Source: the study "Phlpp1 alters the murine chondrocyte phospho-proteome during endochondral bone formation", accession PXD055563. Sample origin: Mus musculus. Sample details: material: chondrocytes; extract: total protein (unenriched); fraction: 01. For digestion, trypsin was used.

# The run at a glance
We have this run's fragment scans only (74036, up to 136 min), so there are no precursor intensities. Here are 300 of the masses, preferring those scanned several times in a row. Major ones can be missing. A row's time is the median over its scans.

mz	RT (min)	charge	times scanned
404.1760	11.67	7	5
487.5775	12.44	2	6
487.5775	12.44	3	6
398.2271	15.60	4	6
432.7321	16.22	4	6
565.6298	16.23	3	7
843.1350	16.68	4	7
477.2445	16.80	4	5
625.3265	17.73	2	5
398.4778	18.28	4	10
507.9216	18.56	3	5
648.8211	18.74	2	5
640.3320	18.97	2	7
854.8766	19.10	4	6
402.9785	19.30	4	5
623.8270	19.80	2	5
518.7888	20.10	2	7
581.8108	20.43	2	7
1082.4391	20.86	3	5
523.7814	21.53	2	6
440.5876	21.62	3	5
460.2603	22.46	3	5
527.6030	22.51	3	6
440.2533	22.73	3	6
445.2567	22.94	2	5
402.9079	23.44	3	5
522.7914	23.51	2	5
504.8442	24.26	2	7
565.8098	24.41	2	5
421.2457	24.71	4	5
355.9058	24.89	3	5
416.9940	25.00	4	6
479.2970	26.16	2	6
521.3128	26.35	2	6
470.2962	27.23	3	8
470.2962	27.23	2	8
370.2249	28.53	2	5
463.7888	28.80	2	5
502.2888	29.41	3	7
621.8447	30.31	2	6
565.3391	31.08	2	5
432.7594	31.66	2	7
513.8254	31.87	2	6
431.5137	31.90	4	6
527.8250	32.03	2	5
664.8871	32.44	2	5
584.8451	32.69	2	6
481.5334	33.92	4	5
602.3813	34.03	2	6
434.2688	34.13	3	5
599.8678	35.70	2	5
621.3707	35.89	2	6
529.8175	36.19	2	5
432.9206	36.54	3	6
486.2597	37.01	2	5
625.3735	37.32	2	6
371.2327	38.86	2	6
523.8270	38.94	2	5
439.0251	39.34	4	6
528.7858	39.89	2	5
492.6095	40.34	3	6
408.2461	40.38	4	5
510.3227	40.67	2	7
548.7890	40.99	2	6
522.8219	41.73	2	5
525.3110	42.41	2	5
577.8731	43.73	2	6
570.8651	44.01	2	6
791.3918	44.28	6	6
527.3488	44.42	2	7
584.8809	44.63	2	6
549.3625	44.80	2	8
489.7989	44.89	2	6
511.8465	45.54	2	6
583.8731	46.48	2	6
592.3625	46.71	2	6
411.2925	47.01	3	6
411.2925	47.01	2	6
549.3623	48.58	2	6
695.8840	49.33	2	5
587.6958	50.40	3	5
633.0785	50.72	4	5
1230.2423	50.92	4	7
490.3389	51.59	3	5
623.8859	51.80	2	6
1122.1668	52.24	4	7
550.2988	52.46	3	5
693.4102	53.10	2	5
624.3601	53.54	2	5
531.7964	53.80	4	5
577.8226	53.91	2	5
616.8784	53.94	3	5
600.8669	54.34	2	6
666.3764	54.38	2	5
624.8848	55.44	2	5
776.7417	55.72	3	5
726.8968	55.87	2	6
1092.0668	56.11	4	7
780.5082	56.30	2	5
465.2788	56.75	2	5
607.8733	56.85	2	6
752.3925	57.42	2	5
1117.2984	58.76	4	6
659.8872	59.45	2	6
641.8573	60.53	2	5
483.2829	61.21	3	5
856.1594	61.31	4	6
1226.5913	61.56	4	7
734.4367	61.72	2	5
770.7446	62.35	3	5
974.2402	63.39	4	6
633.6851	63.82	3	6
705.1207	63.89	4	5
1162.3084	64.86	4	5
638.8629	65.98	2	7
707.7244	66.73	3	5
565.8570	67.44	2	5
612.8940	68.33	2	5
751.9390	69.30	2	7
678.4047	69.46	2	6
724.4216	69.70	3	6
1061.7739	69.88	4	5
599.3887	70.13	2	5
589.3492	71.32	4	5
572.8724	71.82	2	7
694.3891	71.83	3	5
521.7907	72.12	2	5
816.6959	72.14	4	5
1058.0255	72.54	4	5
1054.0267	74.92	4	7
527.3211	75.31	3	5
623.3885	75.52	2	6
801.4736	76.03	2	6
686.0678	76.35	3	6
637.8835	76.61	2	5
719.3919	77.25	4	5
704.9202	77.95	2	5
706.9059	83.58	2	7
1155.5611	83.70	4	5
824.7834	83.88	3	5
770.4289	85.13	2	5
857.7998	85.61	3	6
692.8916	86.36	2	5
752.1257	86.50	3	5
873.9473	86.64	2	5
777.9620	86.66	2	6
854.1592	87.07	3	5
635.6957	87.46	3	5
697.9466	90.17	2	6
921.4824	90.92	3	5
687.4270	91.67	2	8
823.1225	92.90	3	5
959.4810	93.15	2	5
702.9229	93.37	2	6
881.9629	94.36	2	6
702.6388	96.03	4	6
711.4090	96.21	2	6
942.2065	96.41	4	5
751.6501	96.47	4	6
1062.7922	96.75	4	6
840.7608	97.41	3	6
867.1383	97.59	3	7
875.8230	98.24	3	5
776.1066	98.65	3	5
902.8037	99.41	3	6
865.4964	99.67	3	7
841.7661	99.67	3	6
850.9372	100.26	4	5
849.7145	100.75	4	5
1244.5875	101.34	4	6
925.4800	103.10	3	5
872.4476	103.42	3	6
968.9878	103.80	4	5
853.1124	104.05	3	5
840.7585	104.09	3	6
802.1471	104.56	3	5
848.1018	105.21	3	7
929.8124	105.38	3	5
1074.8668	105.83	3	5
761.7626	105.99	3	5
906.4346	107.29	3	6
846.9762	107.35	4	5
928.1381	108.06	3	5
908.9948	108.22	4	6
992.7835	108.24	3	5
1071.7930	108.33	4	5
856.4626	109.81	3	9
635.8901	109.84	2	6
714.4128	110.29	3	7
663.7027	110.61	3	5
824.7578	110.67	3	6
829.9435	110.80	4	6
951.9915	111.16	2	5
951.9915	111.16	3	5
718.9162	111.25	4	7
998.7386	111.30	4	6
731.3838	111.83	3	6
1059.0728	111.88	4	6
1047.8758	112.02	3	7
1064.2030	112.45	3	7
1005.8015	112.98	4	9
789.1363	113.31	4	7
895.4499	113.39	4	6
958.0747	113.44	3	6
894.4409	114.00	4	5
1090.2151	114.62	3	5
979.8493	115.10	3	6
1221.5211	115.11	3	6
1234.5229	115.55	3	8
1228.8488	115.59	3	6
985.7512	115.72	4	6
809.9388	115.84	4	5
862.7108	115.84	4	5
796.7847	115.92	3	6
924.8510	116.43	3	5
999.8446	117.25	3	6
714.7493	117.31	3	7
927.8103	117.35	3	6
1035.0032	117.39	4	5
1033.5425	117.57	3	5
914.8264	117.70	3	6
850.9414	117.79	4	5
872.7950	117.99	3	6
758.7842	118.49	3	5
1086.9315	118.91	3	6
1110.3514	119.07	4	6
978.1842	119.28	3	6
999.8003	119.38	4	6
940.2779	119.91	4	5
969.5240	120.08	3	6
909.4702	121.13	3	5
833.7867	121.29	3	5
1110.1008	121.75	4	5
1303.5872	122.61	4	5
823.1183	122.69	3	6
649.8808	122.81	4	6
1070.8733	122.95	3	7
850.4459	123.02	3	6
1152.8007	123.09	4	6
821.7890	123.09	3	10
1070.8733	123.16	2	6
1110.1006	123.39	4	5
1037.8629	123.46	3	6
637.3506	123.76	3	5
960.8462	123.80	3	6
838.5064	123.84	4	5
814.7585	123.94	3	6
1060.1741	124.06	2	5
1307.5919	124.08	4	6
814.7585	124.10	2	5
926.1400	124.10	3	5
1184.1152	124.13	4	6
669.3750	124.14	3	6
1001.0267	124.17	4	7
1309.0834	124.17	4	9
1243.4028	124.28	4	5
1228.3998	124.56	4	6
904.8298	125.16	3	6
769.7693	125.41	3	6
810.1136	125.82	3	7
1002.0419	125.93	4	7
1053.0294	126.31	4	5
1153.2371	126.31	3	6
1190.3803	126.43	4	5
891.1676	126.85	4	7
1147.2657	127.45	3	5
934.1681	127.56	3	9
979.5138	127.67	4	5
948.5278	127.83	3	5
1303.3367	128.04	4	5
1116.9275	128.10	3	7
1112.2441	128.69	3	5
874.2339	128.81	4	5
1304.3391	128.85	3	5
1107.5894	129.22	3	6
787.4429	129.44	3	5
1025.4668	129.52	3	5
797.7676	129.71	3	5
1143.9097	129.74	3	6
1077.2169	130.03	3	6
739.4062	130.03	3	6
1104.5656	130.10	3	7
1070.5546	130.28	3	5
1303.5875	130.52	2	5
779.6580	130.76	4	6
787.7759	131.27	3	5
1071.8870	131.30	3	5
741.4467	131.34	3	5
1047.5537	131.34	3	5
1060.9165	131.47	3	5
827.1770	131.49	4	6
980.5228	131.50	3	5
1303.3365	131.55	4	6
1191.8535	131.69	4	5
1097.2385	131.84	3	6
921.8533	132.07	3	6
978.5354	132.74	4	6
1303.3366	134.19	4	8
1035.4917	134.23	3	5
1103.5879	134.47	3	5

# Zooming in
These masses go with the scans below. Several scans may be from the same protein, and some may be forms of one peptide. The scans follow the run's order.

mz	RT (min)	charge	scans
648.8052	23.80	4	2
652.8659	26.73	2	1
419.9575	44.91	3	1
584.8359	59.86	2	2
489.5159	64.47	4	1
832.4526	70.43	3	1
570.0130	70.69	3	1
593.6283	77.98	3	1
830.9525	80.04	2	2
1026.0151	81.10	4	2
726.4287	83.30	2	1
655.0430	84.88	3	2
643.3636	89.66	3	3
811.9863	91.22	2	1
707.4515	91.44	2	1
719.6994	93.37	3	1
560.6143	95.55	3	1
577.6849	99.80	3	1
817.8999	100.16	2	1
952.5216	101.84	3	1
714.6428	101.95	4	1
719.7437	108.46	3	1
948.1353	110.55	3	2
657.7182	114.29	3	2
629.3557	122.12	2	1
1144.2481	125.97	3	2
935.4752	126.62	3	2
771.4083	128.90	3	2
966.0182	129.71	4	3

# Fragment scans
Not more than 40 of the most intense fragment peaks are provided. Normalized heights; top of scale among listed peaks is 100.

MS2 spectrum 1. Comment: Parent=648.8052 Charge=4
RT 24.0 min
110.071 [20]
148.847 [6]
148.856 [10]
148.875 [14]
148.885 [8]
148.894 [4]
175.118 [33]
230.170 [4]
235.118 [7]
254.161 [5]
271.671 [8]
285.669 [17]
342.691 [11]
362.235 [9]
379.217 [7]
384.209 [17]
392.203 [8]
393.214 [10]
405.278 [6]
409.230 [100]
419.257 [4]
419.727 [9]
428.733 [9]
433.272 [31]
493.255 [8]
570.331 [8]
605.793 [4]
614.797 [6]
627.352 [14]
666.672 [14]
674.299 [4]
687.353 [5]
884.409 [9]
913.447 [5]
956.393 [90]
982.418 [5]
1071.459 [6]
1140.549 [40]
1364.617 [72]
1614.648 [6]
Suggested sequence: (tmtpro)-GAHGGTAEQDPREEAEEDPHR, secure
From: Band 4.1-like protein 2 (Epb41l2, O70318)
Peak assignments: H immonium 110.071, y1 175.118, internal PH 235.118, internal PR 254.161, b3++ 285.669, b5++ 342.691, b1 362.235, b6-H2O++ 384.209, y3-NH3 392.203, b6++ 393.214, a2 405.278, y3 409.230, b7-H2O++ 419.727, b7++ 428.733, b2 433.272, b8++ 493.255, b3 570.331, b10-H2O++ 605.793, b10++ 614.797, b4 627.352, y11-NH3++ 674.299, y8 982.418, y19-H2O++ 1071.459, y11 1364.617

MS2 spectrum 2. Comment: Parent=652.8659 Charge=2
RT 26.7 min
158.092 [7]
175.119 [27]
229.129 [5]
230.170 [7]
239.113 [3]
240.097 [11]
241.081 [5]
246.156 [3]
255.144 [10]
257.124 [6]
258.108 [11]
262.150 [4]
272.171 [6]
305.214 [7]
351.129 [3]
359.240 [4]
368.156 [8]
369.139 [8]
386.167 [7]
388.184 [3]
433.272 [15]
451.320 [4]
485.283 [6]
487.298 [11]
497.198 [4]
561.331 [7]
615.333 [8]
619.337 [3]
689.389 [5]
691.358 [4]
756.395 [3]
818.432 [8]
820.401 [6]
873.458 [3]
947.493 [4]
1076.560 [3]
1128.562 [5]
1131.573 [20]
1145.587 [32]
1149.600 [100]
Suggested sequence: (tmtpro)-QQQEQIAR, secure
From: Transcription factor SOX-5 (Sox5, P35710) (or a close relative)
Peak assignments: y1-NH3 158.092, y1 175.119, y2-NH3 229.129, y2 246.156, cleaved tag 305.214, y3 359.240, internal QQE-H2O 368.156, internal QQE 386.167, b1 433.272, y4 487.298, b2 561.331, b3 689.389, b4 818.432

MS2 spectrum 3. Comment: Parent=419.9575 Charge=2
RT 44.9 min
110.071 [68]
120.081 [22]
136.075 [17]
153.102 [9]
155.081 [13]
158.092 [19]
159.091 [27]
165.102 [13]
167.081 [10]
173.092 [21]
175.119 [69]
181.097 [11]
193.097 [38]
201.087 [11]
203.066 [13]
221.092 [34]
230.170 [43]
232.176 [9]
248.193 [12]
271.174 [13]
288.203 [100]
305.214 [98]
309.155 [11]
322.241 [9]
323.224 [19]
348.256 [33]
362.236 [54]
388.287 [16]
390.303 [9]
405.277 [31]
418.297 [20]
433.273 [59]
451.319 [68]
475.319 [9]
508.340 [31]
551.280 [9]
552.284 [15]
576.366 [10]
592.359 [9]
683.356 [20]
Suggested sequence: unassigned

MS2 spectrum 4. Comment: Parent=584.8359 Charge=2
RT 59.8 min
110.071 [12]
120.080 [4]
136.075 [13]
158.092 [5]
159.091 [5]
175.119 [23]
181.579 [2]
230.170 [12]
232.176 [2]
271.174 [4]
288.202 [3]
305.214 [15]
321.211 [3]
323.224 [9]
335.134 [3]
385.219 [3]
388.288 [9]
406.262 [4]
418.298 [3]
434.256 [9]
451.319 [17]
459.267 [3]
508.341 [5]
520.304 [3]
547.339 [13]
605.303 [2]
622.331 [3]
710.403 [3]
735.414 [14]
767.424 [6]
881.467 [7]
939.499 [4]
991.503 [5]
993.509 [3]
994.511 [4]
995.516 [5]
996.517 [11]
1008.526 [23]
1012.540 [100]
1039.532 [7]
Suggested sequence: (tmtpro)-ELYGNIR, secure
From: E3 ubiquitin-protein ligase UHRF1 (Uhrf1, Q8VDF2)
Peak assignments: Y immonium 136.075, y1-NH3 158.092, y1 175.119, y2-NH3 271.174, y2 288.202, cleaved tag 305.214, internal YGN 335.134, y3-NH3 385.219, a1 406.262, b1 434.256, y4 459.267, b2 547.339, y5-NH3 605.303, y5 622.331, b3 710.403, y6 735.414, b4 767.424, b5 881.467

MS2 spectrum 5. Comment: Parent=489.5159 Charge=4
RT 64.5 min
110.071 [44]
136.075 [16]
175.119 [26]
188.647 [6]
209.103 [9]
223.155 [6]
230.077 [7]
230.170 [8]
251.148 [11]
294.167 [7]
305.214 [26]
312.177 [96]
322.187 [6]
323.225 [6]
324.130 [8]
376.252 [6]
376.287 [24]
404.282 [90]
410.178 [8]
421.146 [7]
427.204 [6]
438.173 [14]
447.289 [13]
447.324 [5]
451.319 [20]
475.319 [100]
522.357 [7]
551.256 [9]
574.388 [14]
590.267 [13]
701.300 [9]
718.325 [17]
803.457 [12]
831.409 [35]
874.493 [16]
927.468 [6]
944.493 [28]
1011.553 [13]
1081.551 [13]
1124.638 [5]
Suggested sequence: (tmtpro)-VAVNDAHLLQYN(deam)HR, secure
From: Galectin-3 (Lgals3, P16110)
Peak assignments: H immonium 110.071, Y immonium 136.075, y1 175.119, internal AH 209.103, internal HL-CO 223.155, internal ND 230.077, internal HL 251.148, y2-H2O 294.167, cleaved tag 305.214, y2 312.177, internal AHL 322.187, internal DAH 324.130, a1 376.287, b1 404.282, y3-NH3 410.178, y3 427.204, internal NDAH 438.173, a2 447.324, b2 475.319, b3 574.388, y4 590.267, y5-NH3 701.300, y5 718.325, b5 803.457, y6 831.409, b6 874.493, y7-NH3 927.468, y7 944.493, b7 1011.553, y8 1081.551, b8 1124.638

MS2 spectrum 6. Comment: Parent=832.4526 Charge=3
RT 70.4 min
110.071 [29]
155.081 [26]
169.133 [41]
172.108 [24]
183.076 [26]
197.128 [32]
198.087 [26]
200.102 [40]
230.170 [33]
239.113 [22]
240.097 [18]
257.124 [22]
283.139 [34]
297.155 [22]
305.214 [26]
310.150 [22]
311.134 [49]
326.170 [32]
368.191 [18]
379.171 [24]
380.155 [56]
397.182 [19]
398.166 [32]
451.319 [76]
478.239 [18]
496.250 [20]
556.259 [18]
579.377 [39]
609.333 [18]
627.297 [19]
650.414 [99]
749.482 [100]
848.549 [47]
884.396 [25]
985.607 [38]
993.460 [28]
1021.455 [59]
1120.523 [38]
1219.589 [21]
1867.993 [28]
Suggested sequence: QAGASVLPVETEAQEHVVAQK(tmtpro), probable
From: Band 4.1-like protein 2 (Epb41l2, O70318)
Peak assignments: H immonium 110.071, internal PV-CO 169.133, a2 172.108, b2-NH3 183.076, internal PV 197.128, b2 200.102, b3-H2O 239.113, b3-NH3 240.097, b3 257.124, cleaved tag 305.214, b4-H2O 310.150, b4-NH3 311.134, internal PVE 326.170, b5-H2O 397.182, b5-NH3 398.166, y1 451.319, b6-H2O 496.250, internal PVETE 556.259, y2 579.377, b7-H2O 609.333, internal PVETEA 627.297, y3 650.414, y4 749.482, y5 848.549, y6 985.607

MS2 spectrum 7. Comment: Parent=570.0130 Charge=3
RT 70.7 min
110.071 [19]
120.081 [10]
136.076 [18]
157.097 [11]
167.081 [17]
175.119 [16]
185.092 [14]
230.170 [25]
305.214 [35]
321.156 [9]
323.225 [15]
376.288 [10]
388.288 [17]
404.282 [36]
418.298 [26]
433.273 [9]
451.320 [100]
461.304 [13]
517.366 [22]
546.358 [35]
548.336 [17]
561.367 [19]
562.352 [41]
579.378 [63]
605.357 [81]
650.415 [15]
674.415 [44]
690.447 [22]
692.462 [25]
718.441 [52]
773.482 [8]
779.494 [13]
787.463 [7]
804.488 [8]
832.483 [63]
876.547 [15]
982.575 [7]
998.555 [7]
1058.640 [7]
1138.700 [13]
Suggested sequence: (tmtpro)-VGSGLNPSIQK(tmtpro), secure
From: Isoform 2 of Serine/threonine-protein phosphatase PP1-gamma catalytic subunit (Ppp1cc, P63087-2) (or a close relative)
Peak assignments: internal PS-CO 157.097, internal PS-H2O 167.081, internal PS 185.092, cleaved tag 305.214, a1 376.288, b1 404.282, y1 451.320, b2 461.304, b3 548.336, y2-H2O 561.367, y2-NH3 562.352, y2 579.378, b4 605.357, a5 690.447, y3 692.462, b5 718.441, y4 779.494, a6 804.488, b6 832.483, y5 876.547, b8-H2O 998.555

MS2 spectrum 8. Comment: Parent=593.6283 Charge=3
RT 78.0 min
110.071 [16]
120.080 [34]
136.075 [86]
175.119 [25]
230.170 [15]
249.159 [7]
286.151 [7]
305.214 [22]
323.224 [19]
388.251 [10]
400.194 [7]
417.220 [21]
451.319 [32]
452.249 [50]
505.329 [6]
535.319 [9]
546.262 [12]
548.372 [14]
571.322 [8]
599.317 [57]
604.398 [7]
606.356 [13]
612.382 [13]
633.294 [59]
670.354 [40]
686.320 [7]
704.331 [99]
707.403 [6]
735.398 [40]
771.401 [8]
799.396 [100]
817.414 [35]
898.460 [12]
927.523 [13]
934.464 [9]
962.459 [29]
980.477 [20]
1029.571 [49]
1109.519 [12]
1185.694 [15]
Suggested sequence: (tmtpro)-M(ox)FAEYLASENQR, secure
From: Coatomer subunit epsilon (Cope, O89079)
Peak assignments: F immonium 120.080, Y immonium 136.075, y1 175.119, y2-NH3 286.151, cleaved tag 305.214, y3-NH3 400.194, y3 417.220, b1 452.249, b2-CH4SO 535.319, y4 546.262, a2 571.322, b2 599.317, b3-CH4SO 606.356, y5 633.294, b3 670.354, y6-H2O 686.320, y6 704.331, b4-CH4SO 735.398, a4 771.401, b4 799.396, y7 817.414, b5-CH4SO 898.460, a5 934.464, b5 962.459, y8 980.477, y9 1109.519

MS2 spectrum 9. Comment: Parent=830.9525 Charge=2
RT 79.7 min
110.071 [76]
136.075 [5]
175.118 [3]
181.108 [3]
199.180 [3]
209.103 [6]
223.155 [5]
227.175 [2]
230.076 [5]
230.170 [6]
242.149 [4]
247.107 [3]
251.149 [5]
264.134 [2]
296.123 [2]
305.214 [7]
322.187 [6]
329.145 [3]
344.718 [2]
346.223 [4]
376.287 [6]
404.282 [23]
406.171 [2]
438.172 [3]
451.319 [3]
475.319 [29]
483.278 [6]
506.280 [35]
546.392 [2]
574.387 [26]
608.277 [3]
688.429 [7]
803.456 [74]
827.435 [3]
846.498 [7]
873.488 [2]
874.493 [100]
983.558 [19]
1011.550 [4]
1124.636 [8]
Relative to scan 5, the neutral mass is about 294.14 Da lighter. Recurring here: that scan's b1, b2, b3, b5, b6, b7 and b8. Moved by the same mass: that scan's y4 to 296.123 (y2 here).
Suggested sequence: (tmtpro)-VAVNDAHLLQYN, secure
From: Galectin-3 (Lgals3, P16110)
Peak assignments: H immonium 110.071, Y immonium 136.075, internal AH-CO 181.108, internal LL-CO 199.180, internal AH 209.103, internal HL-CO 223.155, internal LL 227.175, internal ND 230.076, internal LQ 242.149, internal HL 251.149, y2 296.123, cleaved tag 305.214, internal AHL 322.187, internal VND 329.145, a1 376.287, b1 404.282, y3-H2O 406.171, internal NDAH 438.172, b2 475.319, b7++ 506.280, a3 546.392, b3 574.387, b4 688.429, b5 803.456, a6 846.498, b6 874.493, a7 983.558, b7 1011.550, b8 1124.636

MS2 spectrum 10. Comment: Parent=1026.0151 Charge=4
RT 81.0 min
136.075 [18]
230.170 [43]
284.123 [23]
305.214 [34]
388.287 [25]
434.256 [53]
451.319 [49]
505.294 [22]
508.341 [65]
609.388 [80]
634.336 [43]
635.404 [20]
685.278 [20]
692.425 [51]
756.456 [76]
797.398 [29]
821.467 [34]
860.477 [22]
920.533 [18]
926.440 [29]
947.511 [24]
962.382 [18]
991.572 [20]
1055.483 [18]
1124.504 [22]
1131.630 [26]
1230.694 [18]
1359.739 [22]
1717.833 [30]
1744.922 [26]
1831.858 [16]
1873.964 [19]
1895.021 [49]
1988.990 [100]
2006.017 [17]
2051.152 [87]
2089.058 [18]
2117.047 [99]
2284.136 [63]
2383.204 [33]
Suggested sequence: (tmtpro)-EAEYEESVAK(tmtpro)EDQPAVPGETQGDNYFTGK(tmtpro), secure
From: WD repeat-containing protein 3 (Wdr3, Q8BHB4)
Peak assignments: Y immonium 136.075, internal PGE 284.123, cleaved tag 305.214, b1 434.256, y1 451.319, b2 505.294, y2 508.341, y3 609.388, b3 634.336, y4 756.456, b4 797.398, b5 926.440, b6 1055.483, b7-H2O 1124.504, y13 1717.833, b10 1744.922, b11 1873.964, b12 1988.990, a13 2089.058, b13 2117.047

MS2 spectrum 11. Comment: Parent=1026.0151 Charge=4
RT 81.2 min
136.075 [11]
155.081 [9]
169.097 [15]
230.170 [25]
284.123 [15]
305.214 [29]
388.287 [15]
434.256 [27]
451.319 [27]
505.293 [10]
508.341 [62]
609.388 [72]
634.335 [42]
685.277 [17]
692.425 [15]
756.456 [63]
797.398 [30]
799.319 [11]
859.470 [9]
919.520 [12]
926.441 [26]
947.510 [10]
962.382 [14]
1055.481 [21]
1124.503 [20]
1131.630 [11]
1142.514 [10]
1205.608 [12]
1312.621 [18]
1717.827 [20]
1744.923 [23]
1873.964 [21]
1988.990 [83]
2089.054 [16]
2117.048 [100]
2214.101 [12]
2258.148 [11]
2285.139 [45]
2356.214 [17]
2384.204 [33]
Same precursor as scan 10 and at about the same time. Shared peaks include scan 10's b11, b12, b13, y1, y2, y3, y4 and y13.
Suggested sequence: (tmtpro)-EAEYEESVAK(tmtpro)EDQPAVPGETQGDNYFTGK(tmtpro), secure
From: WD repeat-containing protein 3 (Wdr3, Q8BHB4)
Peak assignments: Y immonium 136.075, internal PG 155.081, internal PA 169.097, internal PGE 284.123, cleaved tag 305.214, b1 434.256, y1 451.319, b2 505.293, y2 508.341, y3 609.388, b3 634.335, y4 756.456, b4 797.398, y5 919.520, b5 926.441, b6 1055.481, b7-H2O 1124.503, b7 1142.514, y8 1205.608, b9 1312.621, y13 1717.827, b10 1744.923, b11 1873.964, b12 1988.990, a13 2089.054, b13 2117.048, b14 2214.101, b15 2285.139, a16 2356.214, b16 2384.204

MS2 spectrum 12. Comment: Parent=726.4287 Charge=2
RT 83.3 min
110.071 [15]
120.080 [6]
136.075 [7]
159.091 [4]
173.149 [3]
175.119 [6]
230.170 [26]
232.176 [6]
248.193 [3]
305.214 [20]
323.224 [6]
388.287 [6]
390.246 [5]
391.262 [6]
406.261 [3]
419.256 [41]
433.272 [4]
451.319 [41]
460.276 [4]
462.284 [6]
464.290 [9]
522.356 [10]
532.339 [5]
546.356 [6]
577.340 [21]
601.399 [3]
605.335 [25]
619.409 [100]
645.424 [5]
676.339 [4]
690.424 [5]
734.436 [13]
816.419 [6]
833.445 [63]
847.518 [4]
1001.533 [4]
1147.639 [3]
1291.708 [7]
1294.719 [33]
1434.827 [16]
Suggested sequence: (tmtpro)-NWLDPAK(tmtpro), secure
From: Band 4.1-like protein 2 (Epb41l2, O70318) (or a close relative)
Peak assignments: W immonium 159.091, cleaved tag 305.214, a1 391.262, b1 419.256, y1 451.319, y2 522.356, a2 577.340, y3-H2O 601.399, b2 605.335, y3 619.409, a3 690.424, y4 734.436, b4-NH3 816.419, b4 833.445, y5 847.518, b6 1001.533

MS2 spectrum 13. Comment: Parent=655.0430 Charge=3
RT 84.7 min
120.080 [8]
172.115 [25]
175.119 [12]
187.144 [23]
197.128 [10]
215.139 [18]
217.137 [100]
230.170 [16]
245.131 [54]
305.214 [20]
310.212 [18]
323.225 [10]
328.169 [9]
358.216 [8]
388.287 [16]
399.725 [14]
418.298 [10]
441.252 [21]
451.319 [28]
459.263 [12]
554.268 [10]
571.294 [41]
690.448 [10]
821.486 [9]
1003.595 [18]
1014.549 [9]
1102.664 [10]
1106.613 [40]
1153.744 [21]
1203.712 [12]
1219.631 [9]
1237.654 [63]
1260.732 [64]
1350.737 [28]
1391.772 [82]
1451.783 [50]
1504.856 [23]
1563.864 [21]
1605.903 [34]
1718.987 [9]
Suggested sequence: MLITIMGTVK(tmtpro)PNANR, secure
From: Galectin-3 (Lgals3, P16110)
Peak assignments: y1 175.119, internal IT-CO 187.144, internal IT-H2O 197.128, internal IT 215.139, a2 217.137, b2 245.131, cleaved tag 305.214, b3 358.216, b4-H2O 441.252, b4 459.263, y5-NH3 554.268, y5 571.294, internal GTVK(tmtpro) 690.448, y6 1003.595, y7 1102.664, y8 1203.712, y9 1260.732, y10 1391.772, y11 1504.856, y12 1605.903, y13 1718.987

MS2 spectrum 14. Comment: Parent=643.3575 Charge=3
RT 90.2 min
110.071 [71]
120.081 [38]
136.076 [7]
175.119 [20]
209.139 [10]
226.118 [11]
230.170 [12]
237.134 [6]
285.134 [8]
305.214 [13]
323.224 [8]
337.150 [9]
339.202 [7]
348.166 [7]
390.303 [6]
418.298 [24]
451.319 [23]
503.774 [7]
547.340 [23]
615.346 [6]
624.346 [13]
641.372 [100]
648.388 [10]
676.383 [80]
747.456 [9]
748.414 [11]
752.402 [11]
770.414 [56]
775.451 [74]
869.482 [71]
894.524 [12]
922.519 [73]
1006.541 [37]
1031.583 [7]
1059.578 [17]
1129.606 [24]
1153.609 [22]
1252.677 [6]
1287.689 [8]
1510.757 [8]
Suggested sequence: (tmtpro)-IEEVFHVEPQLQR, secure
From: E3 ubiquitin-protein ligase UHRF1 (Uhrf1, Q8VDF2)
Peak assignments: H immonium 110.071, F immonium 120.081, y1 175.119, internal HV-CO 209.139, internal PQ 226.118, internal HV 237.134, internal FH 285.134, cleaved tag 305.214, internal PQL 339.202, a1 390.303, b1 418.298, y8++ 503.774, b2 547.340, y5-NH3 624.346, y5 641.372, a3 648.388, b3 676.383, a4 747.456, y6-H2O 752.402, y6 770.414, b4 775.451, y7 869.482, a5 894.524, b5 922.519, y8 1006.541, a6 1031.583, b6 1059.578, y9 1153.609, y10 1252.677, b8 1287.689, y12 1510.757

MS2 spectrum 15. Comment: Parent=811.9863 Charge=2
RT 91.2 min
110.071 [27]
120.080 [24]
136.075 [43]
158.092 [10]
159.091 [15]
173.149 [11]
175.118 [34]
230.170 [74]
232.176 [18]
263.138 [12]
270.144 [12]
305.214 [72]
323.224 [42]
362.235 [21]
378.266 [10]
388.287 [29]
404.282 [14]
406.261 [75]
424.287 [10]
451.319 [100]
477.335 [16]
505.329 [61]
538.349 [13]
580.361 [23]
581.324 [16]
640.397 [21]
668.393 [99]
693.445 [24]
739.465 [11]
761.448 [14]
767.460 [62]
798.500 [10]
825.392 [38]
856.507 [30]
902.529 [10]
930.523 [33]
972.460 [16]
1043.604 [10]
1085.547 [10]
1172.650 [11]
Suggested sequence: (tmtpro)-TVYVYLEK(tmtpro), secure
From: Cohesin subunit SA-2 (Stag2, O35638)
Peak assignments: Y immonium 136.075, internal VY 263.138, cleaved tag 305.214, a1 378.266, b1 406.261, y1 451.319, a2 477.335, b2 505.329, y2 580.361, a3 640.397, b3 668.393, y3 693.445, a4 739.465, b4 767.460, y4 856.507, a5 902.529, b5 930.523, b6 1043.604, b7 1172.650
Another precursor seems to contribute: (tmtpro)-FEEDFISK(tmtpro) (2+, m/z 811.95): y2 538.349, b2 581.324, y4 798.500, b4 825.392, b5 972.460, b6 1085.547

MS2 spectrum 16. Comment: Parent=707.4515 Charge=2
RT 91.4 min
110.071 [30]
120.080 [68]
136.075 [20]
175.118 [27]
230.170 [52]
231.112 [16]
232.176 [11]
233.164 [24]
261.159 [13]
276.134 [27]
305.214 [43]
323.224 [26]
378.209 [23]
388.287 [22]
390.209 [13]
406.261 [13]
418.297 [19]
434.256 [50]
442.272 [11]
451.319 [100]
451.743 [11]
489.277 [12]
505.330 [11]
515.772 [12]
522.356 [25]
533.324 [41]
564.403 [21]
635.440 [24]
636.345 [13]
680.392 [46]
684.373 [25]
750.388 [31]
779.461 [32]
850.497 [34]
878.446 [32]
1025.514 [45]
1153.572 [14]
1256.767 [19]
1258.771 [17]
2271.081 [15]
Suggested sequence: (tmtpro)-EVFVAIK(tmtpro), secure
From: Ephrin type-B receptor 3 (Ephb3, P54754)
Peak assignments: F immonium 120.080, cleaved tag 305.214, a1 406.261, b1 434.256, y1 451.319, a2 505.330, b2 533.324, y2 564.403, y3 635.440, b3 680.392, b4 779.461, b5 850.497

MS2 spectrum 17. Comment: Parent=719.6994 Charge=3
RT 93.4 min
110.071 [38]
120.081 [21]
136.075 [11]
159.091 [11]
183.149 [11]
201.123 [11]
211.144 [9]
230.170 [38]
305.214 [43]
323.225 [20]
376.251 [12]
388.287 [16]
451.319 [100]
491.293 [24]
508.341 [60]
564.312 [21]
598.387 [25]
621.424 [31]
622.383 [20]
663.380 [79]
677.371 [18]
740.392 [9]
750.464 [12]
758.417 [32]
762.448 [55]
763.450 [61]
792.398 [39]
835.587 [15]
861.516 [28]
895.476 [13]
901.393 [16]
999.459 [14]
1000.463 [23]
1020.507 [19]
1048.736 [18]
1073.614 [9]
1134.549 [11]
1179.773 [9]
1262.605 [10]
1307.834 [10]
Suggested sequence: (tmtpro)-WWDLDNQHC(cam)FK(tmtpro), secure
From: WD repeat-containing protein 3 (Wdr3, Q8BHB4)
Peak assignments: H immonium 110.071, F immonium 120.081, W immonium 159.091, cleaved tag 305.214, y1 451.319, b1 491.293, y2 598.387, b2 677.371, y3 758.417, b3 792.398, y4 895.476, b5 1020.507, b6 1134.549, b7 1262.605

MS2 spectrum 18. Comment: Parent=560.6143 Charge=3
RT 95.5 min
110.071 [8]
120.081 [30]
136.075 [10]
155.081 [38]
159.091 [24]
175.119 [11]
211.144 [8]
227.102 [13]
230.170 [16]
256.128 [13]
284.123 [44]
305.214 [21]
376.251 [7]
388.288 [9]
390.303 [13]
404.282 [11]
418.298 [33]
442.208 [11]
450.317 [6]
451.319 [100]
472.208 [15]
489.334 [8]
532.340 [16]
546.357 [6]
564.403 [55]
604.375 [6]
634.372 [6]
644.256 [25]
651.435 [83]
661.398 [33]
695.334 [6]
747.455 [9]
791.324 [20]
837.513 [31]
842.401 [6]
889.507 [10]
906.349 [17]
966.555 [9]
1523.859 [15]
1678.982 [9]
Suggested sequence: (tmtpro)-IWGLDFGDC(cam)HR, secure
From: WD repeat-containing protein 3 (Wdr3, Q8BHB4)
Peak assignments: H immonium 110.071, F immonium 120.081, W immonium 159.091, y1 175.119, cleaved tag 305.214, a1 390.303, b1 418.298, y3 472.208, b2 604.375, y5 644.256, b3 661.398, y6 791.324, b5 889.507, y7 906.349

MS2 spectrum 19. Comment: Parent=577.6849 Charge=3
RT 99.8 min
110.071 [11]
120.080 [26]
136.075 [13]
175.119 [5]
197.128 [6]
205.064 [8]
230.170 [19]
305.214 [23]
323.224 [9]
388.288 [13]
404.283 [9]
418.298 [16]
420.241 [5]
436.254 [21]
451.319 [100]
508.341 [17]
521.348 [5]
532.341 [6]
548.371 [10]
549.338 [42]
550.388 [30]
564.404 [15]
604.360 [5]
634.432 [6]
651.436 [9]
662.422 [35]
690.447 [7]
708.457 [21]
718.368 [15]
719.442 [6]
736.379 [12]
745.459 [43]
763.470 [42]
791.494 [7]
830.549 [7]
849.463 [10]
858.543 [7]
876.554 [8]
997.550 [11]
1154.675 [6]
Suggested sequence: (tmtpro)-MLITIM(ox)GTVK(tmtpro), secure
From: Galectin-3 (Lgals3, P16110)
Peak assignments: internal M(ox)G 205.064, cleaved tag 305.214, b1 436.254, y1 451.319, a2 521.348, b2 549.338, y2 550.388, a3 634.432, y3 651.436, b3 662.422, y4-H2O 690.447, y4 708.457, b4-H2O 745.459, b4 763.470, y5-CH4SO 791.494, b5-H2O 858.543, b5 876.554

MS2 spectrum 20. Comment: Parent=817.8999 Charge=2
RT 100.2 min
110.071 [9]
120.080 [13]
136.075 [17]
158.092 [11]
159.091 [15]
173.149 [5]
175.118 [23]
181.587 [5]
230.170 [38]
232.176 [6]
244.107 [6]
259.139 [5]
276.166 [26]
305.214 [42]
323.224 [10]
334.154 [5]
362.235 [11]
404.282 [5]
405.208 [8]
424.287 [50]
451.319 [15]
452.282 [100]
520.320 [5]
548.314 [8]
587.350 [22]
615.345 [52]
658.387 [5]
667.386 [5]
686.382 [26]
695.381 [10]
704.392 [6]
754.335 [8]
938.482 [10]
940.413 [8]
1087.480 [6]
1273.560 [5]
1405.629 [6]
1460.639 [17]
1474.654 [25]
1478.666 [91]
Suggested sequence: (tmtpro)-GWFWGYEETR, secure
From: GDP-fucose protein O-fucosyltransferase 2 (Pofut2, Q8VHI3)
Peak assignments: F immonium 120.080, Y immonium 136.075, y1-NH3 158.092, W immonium 159.091, y1 175.118, y2-NH3 259.139, y2 276.166, cleaved tag 305.214, b1 362.235, y3 405.208, a2 520.320, b2 548.314, a3 667.386, b3 695.381, y6 754.335, b5 938.482, y7 940.413, y8 1087.480, y9 1273.560

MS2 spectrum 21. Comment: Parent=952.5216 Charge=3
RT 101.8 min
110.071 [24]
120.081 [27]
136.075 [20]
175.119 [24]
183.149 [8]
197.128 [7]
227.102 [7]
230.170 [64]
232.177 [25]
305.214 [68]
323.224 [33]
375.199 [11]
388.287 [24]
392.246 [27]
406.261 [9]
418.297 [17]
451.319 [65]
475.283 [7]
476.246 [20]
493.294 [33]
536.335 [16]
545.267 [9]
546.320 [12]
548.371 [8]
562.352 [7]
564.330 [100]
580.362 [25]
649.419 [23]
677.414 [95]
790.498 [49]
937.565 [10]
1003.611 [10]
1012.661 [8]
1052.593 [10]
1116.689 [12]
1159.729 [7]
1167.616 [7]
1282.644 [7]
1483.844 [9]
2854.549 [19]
Suggested sequence: (tmtpro)-STAIIFDDDEGDLFK(tmtpro)EK(tmtpro), secure
From: WASH complex subunit 2 (Washc2, Q6PGL7)
Peak assignments: F immonium 120.081, cleaved tag 305.214, b1 392.246, y1 451.319, b2-H2O 475.283, b2 493.294, a3 536.335, b3-H2O 546.320, y2-H2O 562.352, b3 564.330, y2 580.362, a4 649.419, b4 677.414, b5 790.498, b6 937.565, y3 1012.661, b7 1052.593, y4 1159.729, b8 1167.616, b9 1282.644

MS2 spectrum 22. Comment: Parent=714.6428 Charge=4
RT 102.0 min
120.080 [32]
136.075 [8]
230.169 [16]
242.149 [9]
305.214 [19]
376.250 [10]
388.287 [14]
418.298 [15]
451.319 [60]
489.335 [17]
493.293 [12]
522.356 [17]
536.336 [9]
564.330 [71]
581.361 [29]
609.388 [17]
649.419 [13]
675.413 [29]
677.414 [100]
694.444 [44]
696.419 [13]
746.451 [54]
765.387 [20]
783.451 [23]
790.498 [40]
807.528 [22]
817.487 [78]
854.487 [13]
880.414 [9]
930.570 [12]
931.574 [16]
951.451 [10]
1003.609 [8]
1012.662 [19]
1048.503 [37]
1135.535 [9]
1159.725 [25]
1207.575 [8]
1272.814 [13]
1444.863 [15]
The same neutral mass as scan 21, in a different charge state and at about the same time. Shared peaks include that scan's b2, b3, b4, b5, y1, y3 and y4.
Suggested sequence: (tmtpro)-STAIIFDDDEGDLFK(tmtpro)EK(tmtpro), secure
From: WASH complex subunit 2 (Washc2, Q6PGL7)
Peak assignments: F immonium 120.080, cleaved tag 305.214, y1 451.319, b2 493.293, a3 536.336, b3 564.330, a4 649.419, b4 677.414, b5 790.498, y3 1012.662, y4 1159.725, y5 1272.814, y7 1444.863
Another precursor seems to contribute: (tmtpro)-AIWAALQTQASSSAK(tmtpro) (3+, m/z 714.41): b2 489.335, y2 522.356, y3 609.388, b3 675.413, y4 696.419, b4 746.451, y5 783.451, b5 817.487, y6 854.487, b6 930.570

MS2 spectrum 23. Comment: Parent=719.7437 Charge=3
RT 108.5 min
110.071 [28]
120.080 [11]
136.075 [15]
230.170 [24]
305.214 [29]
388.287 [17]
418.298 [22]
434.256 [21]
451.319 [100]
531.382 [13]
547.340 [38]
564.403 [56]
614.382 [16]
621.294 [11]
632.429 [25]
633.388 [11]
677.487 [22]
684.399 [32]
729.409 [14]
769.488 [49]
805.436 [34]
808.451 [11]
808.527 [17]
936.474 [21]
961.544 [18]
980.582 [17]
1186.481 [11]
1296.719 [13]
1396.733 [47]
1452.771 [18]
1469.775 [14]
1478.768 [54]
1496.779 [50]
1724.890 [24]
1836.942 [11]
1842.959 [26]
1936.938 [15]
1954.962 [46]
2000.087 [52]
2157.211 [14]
Suggested sequence: (tmtpro)-SQLIDELADK(tmtpro)FNR, uncertain; or (tmtpro)-ELFPQRSDSDLLK(tmtpro) as its M+1 isotope, outside chance
Different peptides fit this precursor.
From: Cohesin subunit SA-2 (Stag2, O35638), if the peptide is right
Peak assignments, taking the likeliest candidate: F immonium 120.080, cleaved tag 305.214, b3 633.388, y8 1296.719, p 2157.211

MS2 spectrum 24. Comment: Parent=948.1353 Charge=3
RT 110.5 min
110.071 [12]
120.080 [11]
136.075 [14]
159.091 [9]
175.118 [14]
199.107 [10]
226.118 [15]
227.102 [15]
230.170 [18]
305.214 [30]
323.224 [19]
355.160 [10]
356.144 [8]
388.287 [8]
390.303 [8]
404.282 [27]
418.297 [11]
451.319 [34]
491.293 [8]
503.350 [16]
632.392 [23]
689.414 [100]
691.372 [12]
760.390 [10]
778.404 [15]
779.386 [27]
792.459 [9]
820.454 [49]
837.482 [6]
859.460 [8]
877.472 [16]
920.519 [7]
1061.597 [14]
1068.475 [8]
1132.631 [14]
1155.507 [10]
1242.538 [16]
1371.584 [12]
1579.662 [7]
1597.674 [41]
Suggested sequence: (tmtpro)-VVEGMQLALPEESSSSDSMWLSR, secure
From: Cohesin subunit SA-2 (Stag2, O35638)
Peak assignments: W immonium 159.091, y1 175.118, internal PE-CO 199.107, internal PE 227.102, cleaved tag 305.214, internal PEE 356.144, b1 404.282, b2 503.350, b3 632.392, b4 689.414, y6 779.386, a5 792.459, b5 820.454, b7 1061.597, y9 1068.475, b8 1132.631, y10 1155.507, y11 1242.538, y12 1371.584, y14-H2O 1579.662, y14 1597.674

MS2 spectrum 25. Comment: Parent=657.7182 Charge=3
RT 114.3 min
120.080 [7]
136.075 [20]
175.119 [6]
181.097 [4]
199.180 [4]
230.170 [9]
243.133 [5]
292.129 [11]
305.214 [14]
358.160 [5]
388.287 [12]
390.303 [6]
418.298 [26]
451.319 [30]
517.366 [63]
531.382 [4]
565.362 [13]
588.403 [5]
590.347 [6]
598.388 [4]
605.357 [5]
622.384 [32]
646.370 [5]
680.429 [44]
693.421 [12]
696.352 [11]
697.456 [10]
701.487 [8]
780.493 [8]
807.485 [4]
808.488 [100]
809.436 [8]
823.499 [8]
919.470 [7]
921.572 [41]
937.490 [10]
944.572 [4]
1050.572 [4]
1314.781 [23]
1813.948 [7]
Suggested sequence: (tmtpro)-LVYQIIEDAGNK(tmtpro), secure
From: DNA-directed RNA polymerase III subunit RPC6 (Polr3f, Q921X6)
Peak assignments: Y immonium 136.075, internal IE 243.133, internal YQ 292.129, cleaved tag 305.214, internal IED 358.160, a1 390.303, b1 418.298, y1 451.319, b2 517.366, y2 565.362, y3-NH3 605.357, y3 622.384, b3 680.429, y4 693.421, a4 780.493, b4 808.488, b5 921.572, y6 937.490, y7 1050.572
Another precursor seems to contribute: (tmtpro)-FDEILEASDGIMVAR (3+, m/z 657.35): y1 175.119, y6 646.370, b3 696.352, b4 809.436, y9 919.470

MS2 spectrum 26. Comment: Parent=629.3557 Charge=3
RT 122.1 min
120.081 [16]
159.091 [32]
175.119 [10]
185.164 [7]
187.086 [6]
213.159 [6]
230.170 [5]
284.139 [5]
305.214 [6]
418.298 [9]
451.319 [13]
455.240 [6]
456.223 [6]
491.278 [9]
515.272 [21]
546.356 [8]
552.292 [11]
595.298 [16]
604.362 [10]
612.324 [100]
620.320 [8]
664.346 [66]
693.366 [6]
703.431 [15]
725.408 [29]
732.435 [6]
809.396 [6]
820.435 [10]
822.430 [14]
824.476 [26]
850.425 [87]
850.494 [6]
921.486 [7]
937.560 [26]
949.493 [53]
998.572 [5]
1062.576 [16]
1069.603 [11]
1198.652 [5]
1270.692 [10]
Suggested sequence: (tmtpro)-TEEWVLVLPPWGR, secure
From: GDP-fucose protein O-fucosyltransferase 2 (Pofut2, Q8VHI3)
Peak assignments: W immonium 159.091, y1 175.119, internal VL-CO 185.164, internal VL 213.159, internal PW 284.139, cleaved tag 305.214, y4 515.272, y5-NH3 595.298, y5 612.324, b3 664.346, y6 725.408, a4 822.430, y7 824.476, b4 850.425, y8 937.560, b5 949.493, b6 1062.576

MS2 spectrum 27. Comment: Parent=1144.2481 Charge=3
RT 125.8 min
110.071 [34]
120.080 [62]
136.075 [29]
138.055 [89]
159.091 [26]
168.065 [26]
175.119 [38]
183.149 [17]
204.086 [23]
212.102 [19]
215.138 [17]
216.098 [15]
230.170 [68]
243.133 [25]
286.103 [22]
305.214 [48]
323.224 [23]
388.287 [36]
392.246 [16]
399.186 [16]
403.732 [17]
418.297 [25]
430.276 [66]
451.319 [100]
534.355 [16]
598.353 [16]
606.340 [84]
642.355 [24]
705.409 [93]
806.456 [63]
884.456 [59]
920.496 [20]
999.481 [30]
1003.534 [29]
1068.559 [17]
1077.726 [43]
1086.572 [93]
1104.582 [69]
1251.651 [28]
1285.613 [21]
Suggested sequence: (tmtpro)-SVDVTNTTFLLM(ox)AASIYFHDQNPDAALR, probable
From: Coatomer subunit epsilon (Cope, O89079)
Peak assignments: H immonium 110.071, F immonium 120.080, Y immonium 136.075, y1 175.119, internal NP 212.102, internal TN 216.098, cleaved tag 305.214, b1 392.246, y4 430.276, b3 606.340, y6 642.355, b4 705.409, b5 806.456, y8 884.456, b6 920.496, y9 999.481, b7-H2O 1003.534, b8-H2O 1104.582, b9-H2O 1251.651

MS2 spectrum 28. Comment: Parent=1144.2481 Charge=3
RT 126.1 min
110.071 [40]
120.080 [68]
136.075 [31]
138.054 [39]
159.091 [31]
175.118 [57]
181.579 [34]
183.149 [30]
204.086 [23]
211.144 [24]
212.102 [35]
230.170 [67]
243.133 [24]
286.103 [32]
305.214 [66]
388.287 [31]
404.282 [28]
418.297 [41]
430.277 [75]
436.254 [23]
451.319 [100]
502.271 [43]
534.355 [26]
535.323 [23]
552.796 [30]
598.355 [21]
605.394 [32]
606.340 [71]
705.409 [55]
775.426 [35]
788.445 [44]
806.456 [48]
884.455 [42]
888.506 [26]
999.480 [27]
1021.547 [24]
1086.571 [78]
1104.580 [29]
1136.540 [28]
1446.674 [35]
The same precursor as scan 27 and at about the same time. Recurring here: scan 27's b3, b4, b5, y1, y4, y8 and y9.
Suggested sequence: (tmtpro)-SVDVTNTTFLLM(ox)AASIYFHDQNPDAALR, probable
From: Coatomer subunit epsilon (Cope, O89079)
Peak assignments: H immonium 110.071, F immonium 120.080, Y immonium 136.075, y1 175.118, internal NP 212.102, cleaved tag 305.214, y4 430.277, b3 606.340, b4 705.409, b5-H2O 788.445, b5 806.456, y8 884.455, y9 999.480, b7 1021.547, b8-H2O 1104.580, y10 1136.540, y12 1446.674

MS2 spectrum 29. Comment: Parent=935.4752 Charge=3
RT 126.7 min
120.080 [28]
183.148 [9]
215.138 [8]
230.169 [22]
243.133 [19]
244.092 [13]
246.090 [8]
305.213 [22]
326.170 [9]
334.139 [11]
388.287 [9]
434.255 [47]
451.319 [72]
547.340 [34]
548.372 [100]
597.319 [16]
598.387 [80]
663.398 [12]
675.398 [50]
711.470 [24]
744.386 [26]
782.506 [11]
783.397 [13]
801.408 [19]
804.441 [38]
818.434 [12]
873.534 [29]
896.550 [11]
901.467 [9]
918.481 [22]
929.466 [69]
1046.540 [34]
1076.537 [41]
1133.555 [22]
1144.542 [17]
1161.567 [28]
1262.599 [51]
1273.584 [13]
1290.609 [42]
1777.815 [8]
Suggested sequence: (tmtpro)-ELQENQDEIENMMNAIFK(tmtpro), secure
From: Cohesin subunit SA-2 (Stag2, O35638)
Peak assignments: F immonium 120.080, internal EI-CO 215.138, internal EI 243.133, internal EN 244.092, internal NM 246.090, cleaved tag 305.213, b1 434.255, y1 451.319, b2 547.340, y2 598.387, b3 675.398, y3 711.470, y4 782.506, b4 804.441, y5 896.550, b5 918.481, p-H2O+++ 929.466, b6 1046.540, b7-NH3 1144.542, b7 1161.567, b8-NH3 1273.584, b8 1290.609, b12 1777.815
Another precursor seems to contribute: (tmtpro)-EYFGQFGEIEAIELPIDPK(tmtpro) (3+, m/z 935.17): y2 548.372, b2 597.319, y3 663.398, b3 744.386, b4 801.408, y5 873.534, b6 1076.537, b7 1133.555, b8 1262.599

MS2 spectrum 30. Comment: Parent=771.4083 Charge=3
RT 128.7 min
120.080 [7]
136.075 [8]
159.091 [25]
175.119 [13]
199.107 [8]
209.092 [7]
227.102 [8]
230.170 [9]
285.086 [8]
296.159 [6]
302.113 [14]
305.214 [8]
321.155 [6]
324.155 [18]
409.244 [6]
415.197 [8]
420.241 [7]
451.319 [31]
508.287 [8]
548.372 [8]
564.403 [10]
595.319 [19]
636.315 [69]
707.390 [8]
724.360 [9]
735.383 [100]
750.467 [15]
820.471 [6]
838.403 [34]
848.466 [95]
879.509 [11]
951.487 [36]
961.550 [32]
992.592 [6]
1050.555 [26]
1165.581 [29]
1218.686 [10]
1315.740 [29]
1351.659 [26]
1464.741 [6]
Suggested sequence: (tmtpro)-DTDVIIWDVINESGLYR, secure
From: WD repeat-containing protein 3 (Wdr3, Q8BHB4)
Peak assignments: Y immonium 136.075, W immonium 159.091, y1 175.119, internal WD 302.113, cleaved tag 305.214, y2-NH3 321.155, internal IWD 415.197, b1 420.241, y4 508.287, y5 595.319, b3 636.315, a4 707.390, y6 724.360, b4 735.383, a5 820.471, y7 838.403, b5 848.466, y8 951.487, b6 961.550, y9 1050.555, y10 1165.581, y11 1351.659, y12 1464.741

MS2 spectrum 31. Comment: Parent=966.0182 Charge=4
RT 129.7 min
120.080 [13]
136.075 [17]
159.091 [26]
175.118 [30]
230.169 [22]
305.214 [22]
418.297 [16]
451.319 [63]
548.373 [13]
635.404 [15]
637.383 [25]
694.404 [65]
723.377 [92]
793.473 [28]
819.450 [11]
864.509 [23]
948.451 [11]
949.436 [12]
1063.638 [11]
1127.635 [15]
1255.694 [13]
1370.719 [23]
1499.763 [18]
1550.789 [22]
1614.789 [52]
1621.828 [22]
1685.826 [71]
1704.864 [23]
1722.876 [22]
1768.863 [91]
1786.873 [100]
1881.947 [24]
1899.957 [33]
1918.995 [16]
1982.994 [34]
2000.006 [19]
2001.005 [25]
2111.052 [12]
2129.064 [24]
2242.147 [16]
Suggested sequence: (tmtpro)-K(tmtpro)M(ox)QDQDEDATLTQLATAWVNLAVGGEK(tmtpro), secure
From: Coatomer subunit epsilon (Cope, O89079)
Peak assignments: W immonium 159.091, cleaved tag 305.214, y1 451.319, y3 637.383, y4 694.404, y5 793.473, y6 864.509, b4-CH4SO 1063.638, b4 1127.635, b5 1255.694, b6 1370.719, b7 1499.763, b8-CH4SO 1550.789, b8 1614.789, b9-CH4SO 1621.828, b9 1685.826, b10-CH4SO 1722.876, b10-H2O 1768.863, b10 1786.873, b11-H2O 1881.947, b11 1899.957, b12-H2O 1982.994, b12 2001.005, b13-H2O 2111.052, b13 2129.064, b14 2242.147

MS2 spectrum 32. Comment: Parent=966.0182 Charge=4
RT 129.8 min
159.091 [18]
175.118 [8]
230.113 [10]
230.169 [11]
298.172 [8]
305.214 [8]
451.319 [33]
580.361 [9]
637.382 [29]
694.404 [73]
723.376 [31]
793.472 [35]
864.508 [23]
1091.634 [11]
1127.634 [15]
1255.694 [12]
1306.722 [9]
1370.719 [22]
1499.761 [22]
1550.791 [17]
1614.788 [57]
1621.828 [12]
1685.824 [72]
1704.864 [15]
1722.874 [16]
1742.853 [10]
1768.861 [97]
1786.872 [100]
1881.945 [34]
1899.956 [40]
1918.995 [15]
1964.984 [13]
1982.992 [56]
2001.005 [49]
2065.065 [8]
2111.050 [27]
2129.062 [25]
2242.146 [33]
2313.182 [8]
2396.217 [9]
Same precursor as scan 31 and at about the same time. The peaks in common include scan 31's b12, b13, b14, y1, y3, y4, y5 and y6.
Suggested sequence: (tmtpro)-K(tmtpro)M(ox)QDQDEDATLTQLATAWVNLAVGGEK(tmtpro), secure
From: Coatomer subunit epsilon (Cope, O89079)
Peak assignments: W immonium 159.091, internal TQ 230.113, cleaved tag 305.214, y1 451.319, y2 580.361, y3 637.382, y4 694.404, y5 793.472, y6 864.508, y8 1091.634, b4 1127.634, b5 1255.694, b6-CH4SO 1306.722, b6 1370.719, b7 1499.761, b8-CH4SO 1550.791, b8 1614.788, b9-CH4SO 1621.828, b9 1685.824, b10-CH4SO 1722.874, b10-H2O 1768.861, b10 1786.872, b11-H2O 1881.945, b11 1899.956, b12-H2O 1982.992, b12 2001.005, b13-CH4SO 2065.065, b13-H2O 2111.050, b13 2129.062, b14 2242.146, b15 2313.182, b16-H2O 2396.217

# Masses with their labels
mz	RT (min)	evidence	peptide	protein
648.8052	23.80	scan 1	(tmtpro)-GAHGGTAEQDPREEAEEDPHR	Epb41l2
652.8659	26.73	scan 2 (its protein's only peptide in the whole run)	(tmtpro)-QQQEQIAR	Sox5 (or a close relative) (rests on one peptide)
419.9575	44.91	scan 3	unknown	-
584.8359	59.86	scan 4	(tmtpro)-ELYGNIR	Uhrf1
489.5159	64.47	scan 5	(tmtpro)-VAVNDAHLLQYN(deam)HR	Lgals3
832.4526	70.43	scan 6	QAGASVLPVETEAQEHVVAQK(tmtpro)	Epb41l2
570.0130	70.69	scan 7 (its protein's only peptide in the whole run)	(tmtpro)-VGSGLNPSIQK(tmtpro)	Ppp1cc (or a close relative) (rests on one peptide)
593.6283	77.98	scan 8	(tmtpro)-M(ox)FAEYLASENQR	Cope
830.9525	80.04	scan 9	(tmtpro)-VAVNDAHLLQYN	Lgals3
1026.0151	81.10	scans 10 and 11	(tmtpro)-EAEYEESVAK(tmtpro)EDQPAVPGETQGDNYFTGK(tmtpro)	Wdr3
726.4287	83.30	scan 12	(tmtpro)-NWLDPAK(tmtpro)	Epb41l2 (or a close relative)
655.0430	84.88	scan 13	MLITIMGTVK(tmtpro)PNANR	Lgals3
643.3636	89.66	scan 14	(tmtpro)-IEEVFHVEPQLQR	Uhrf1
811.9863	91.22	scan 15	(tmtpro)-TVYVYLEK(tmtpro)	Stag2
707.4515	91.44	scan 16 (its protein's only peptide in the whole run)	(tmtpro)-EVFVAIK(tmtpro)	Ephb3 (rests on one peptide)
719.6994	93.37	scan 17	(tmtpro)-WWDLDNQHC(cam)FK(tmtpro)	Wdr3
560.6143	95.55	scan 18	(tmtpro)-IWGLDFGDC(cam)HR	Wdr3
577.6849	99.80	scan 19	(tmtpro)-MLITIM(ox)GTVK(tmtpro)	Lgals3
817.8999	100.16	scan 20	(tmtpro)-GWFWGYEETR	Pofut2
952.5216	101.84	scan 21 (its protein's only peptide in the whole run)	(tmtpro)-STAIIFDDDEGDLFK(tmtpro)EK(tmtpro)	Washc2 (rests on one peptide)
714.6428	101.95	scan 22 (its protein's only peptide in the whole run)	(tmtpro)-STAIIFDDDEGDLFK(tmtpro)EK(tmtpro)	Washc2 (rests on one peptide)
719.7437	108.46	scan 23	(tmtpro)-SQLIDELADK(tmtpro)FNR (uncertain)	Stag2, if the peptide is right
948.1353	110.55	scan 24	(tmtpro)-VVEGMQLALPEESSSSDSMWLSR	Stag2
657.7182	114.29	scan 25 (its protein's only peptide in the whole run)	(tmtpro)-LVYQIIEDAGNK(tmtpro)	Polr3f (rests on one peptide)
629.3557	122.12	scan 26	(tmtpro)-TEEWVLVLPPWGR	Pofut2
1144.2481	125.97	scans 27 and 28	(tmtpro)-SVDVTNTTFLLM(ox)AASIYFHDQNPDAALR	Cope
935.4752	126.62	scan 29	(tmtpro)-ELQENQDEIENMMNAIFK(tmtpro)	Stag2
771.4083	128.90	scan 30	(tmtpro)-DTDVIIWDVINESGLYR	Wdr3
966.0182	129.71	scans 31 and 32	(tmtpro)-K(tmtpro)M(ox)QDQDEDATLTQLATAWVNLAVGGEK(tmtpro)	Cope

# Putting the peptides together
- Scans 1, 6 and 12: 3 peptides of Band 4.1-like protein 2 (Epb41l2, O70318). These scans cover residues 264-270, 785-805 and 811-831 of its 988 residues. 1 of the peptides could also come from a close relative.
- Scans 4 and 14: 2 peptides of E3 ubiquitin-protein ligase UHRF1 (Uhrf1, Q8VDF2). These scans cover residues 32-44 and 250-256 of its 782 residues.
- Scans 5, 9, 13 and 19: 4 peptides of Galectin-3 (Lgals3, P16110). These scans cover residues 144-158 and 225-238 of its 264 residues.
- Scans 8, 27, 28, 31 and 32: 3 peptides of Coatomer subunit epsilon (Cope, O89079). These scans cover residues 86-97, 111-138 and 171-197 of its 308 residues.
- Scans 10, 11, 17, 18 and 30: 4 peptides of WD repeat-containing protein 3 (Wdr3, Q8BHB4). These scans cover residues 128-144, 175-185, 616-626 and 719-747 of its 942 residues.
- Scans 15, 24 and 29: 3 peptides of Cohesin subunit SA-2 (Stag2, O35638). These scans cover residues 273-290, 1017-1024 and 1084-1106 of its 1231 residues. Scan 23 may belong here too.
- Scans 20 and 26: 2 peptides of GDP-fucose protein O-fucosyltransferase 2 (Pofut2, Q8VHI3). These scans cover residues 76-88 and 177-186 of its 429 residues.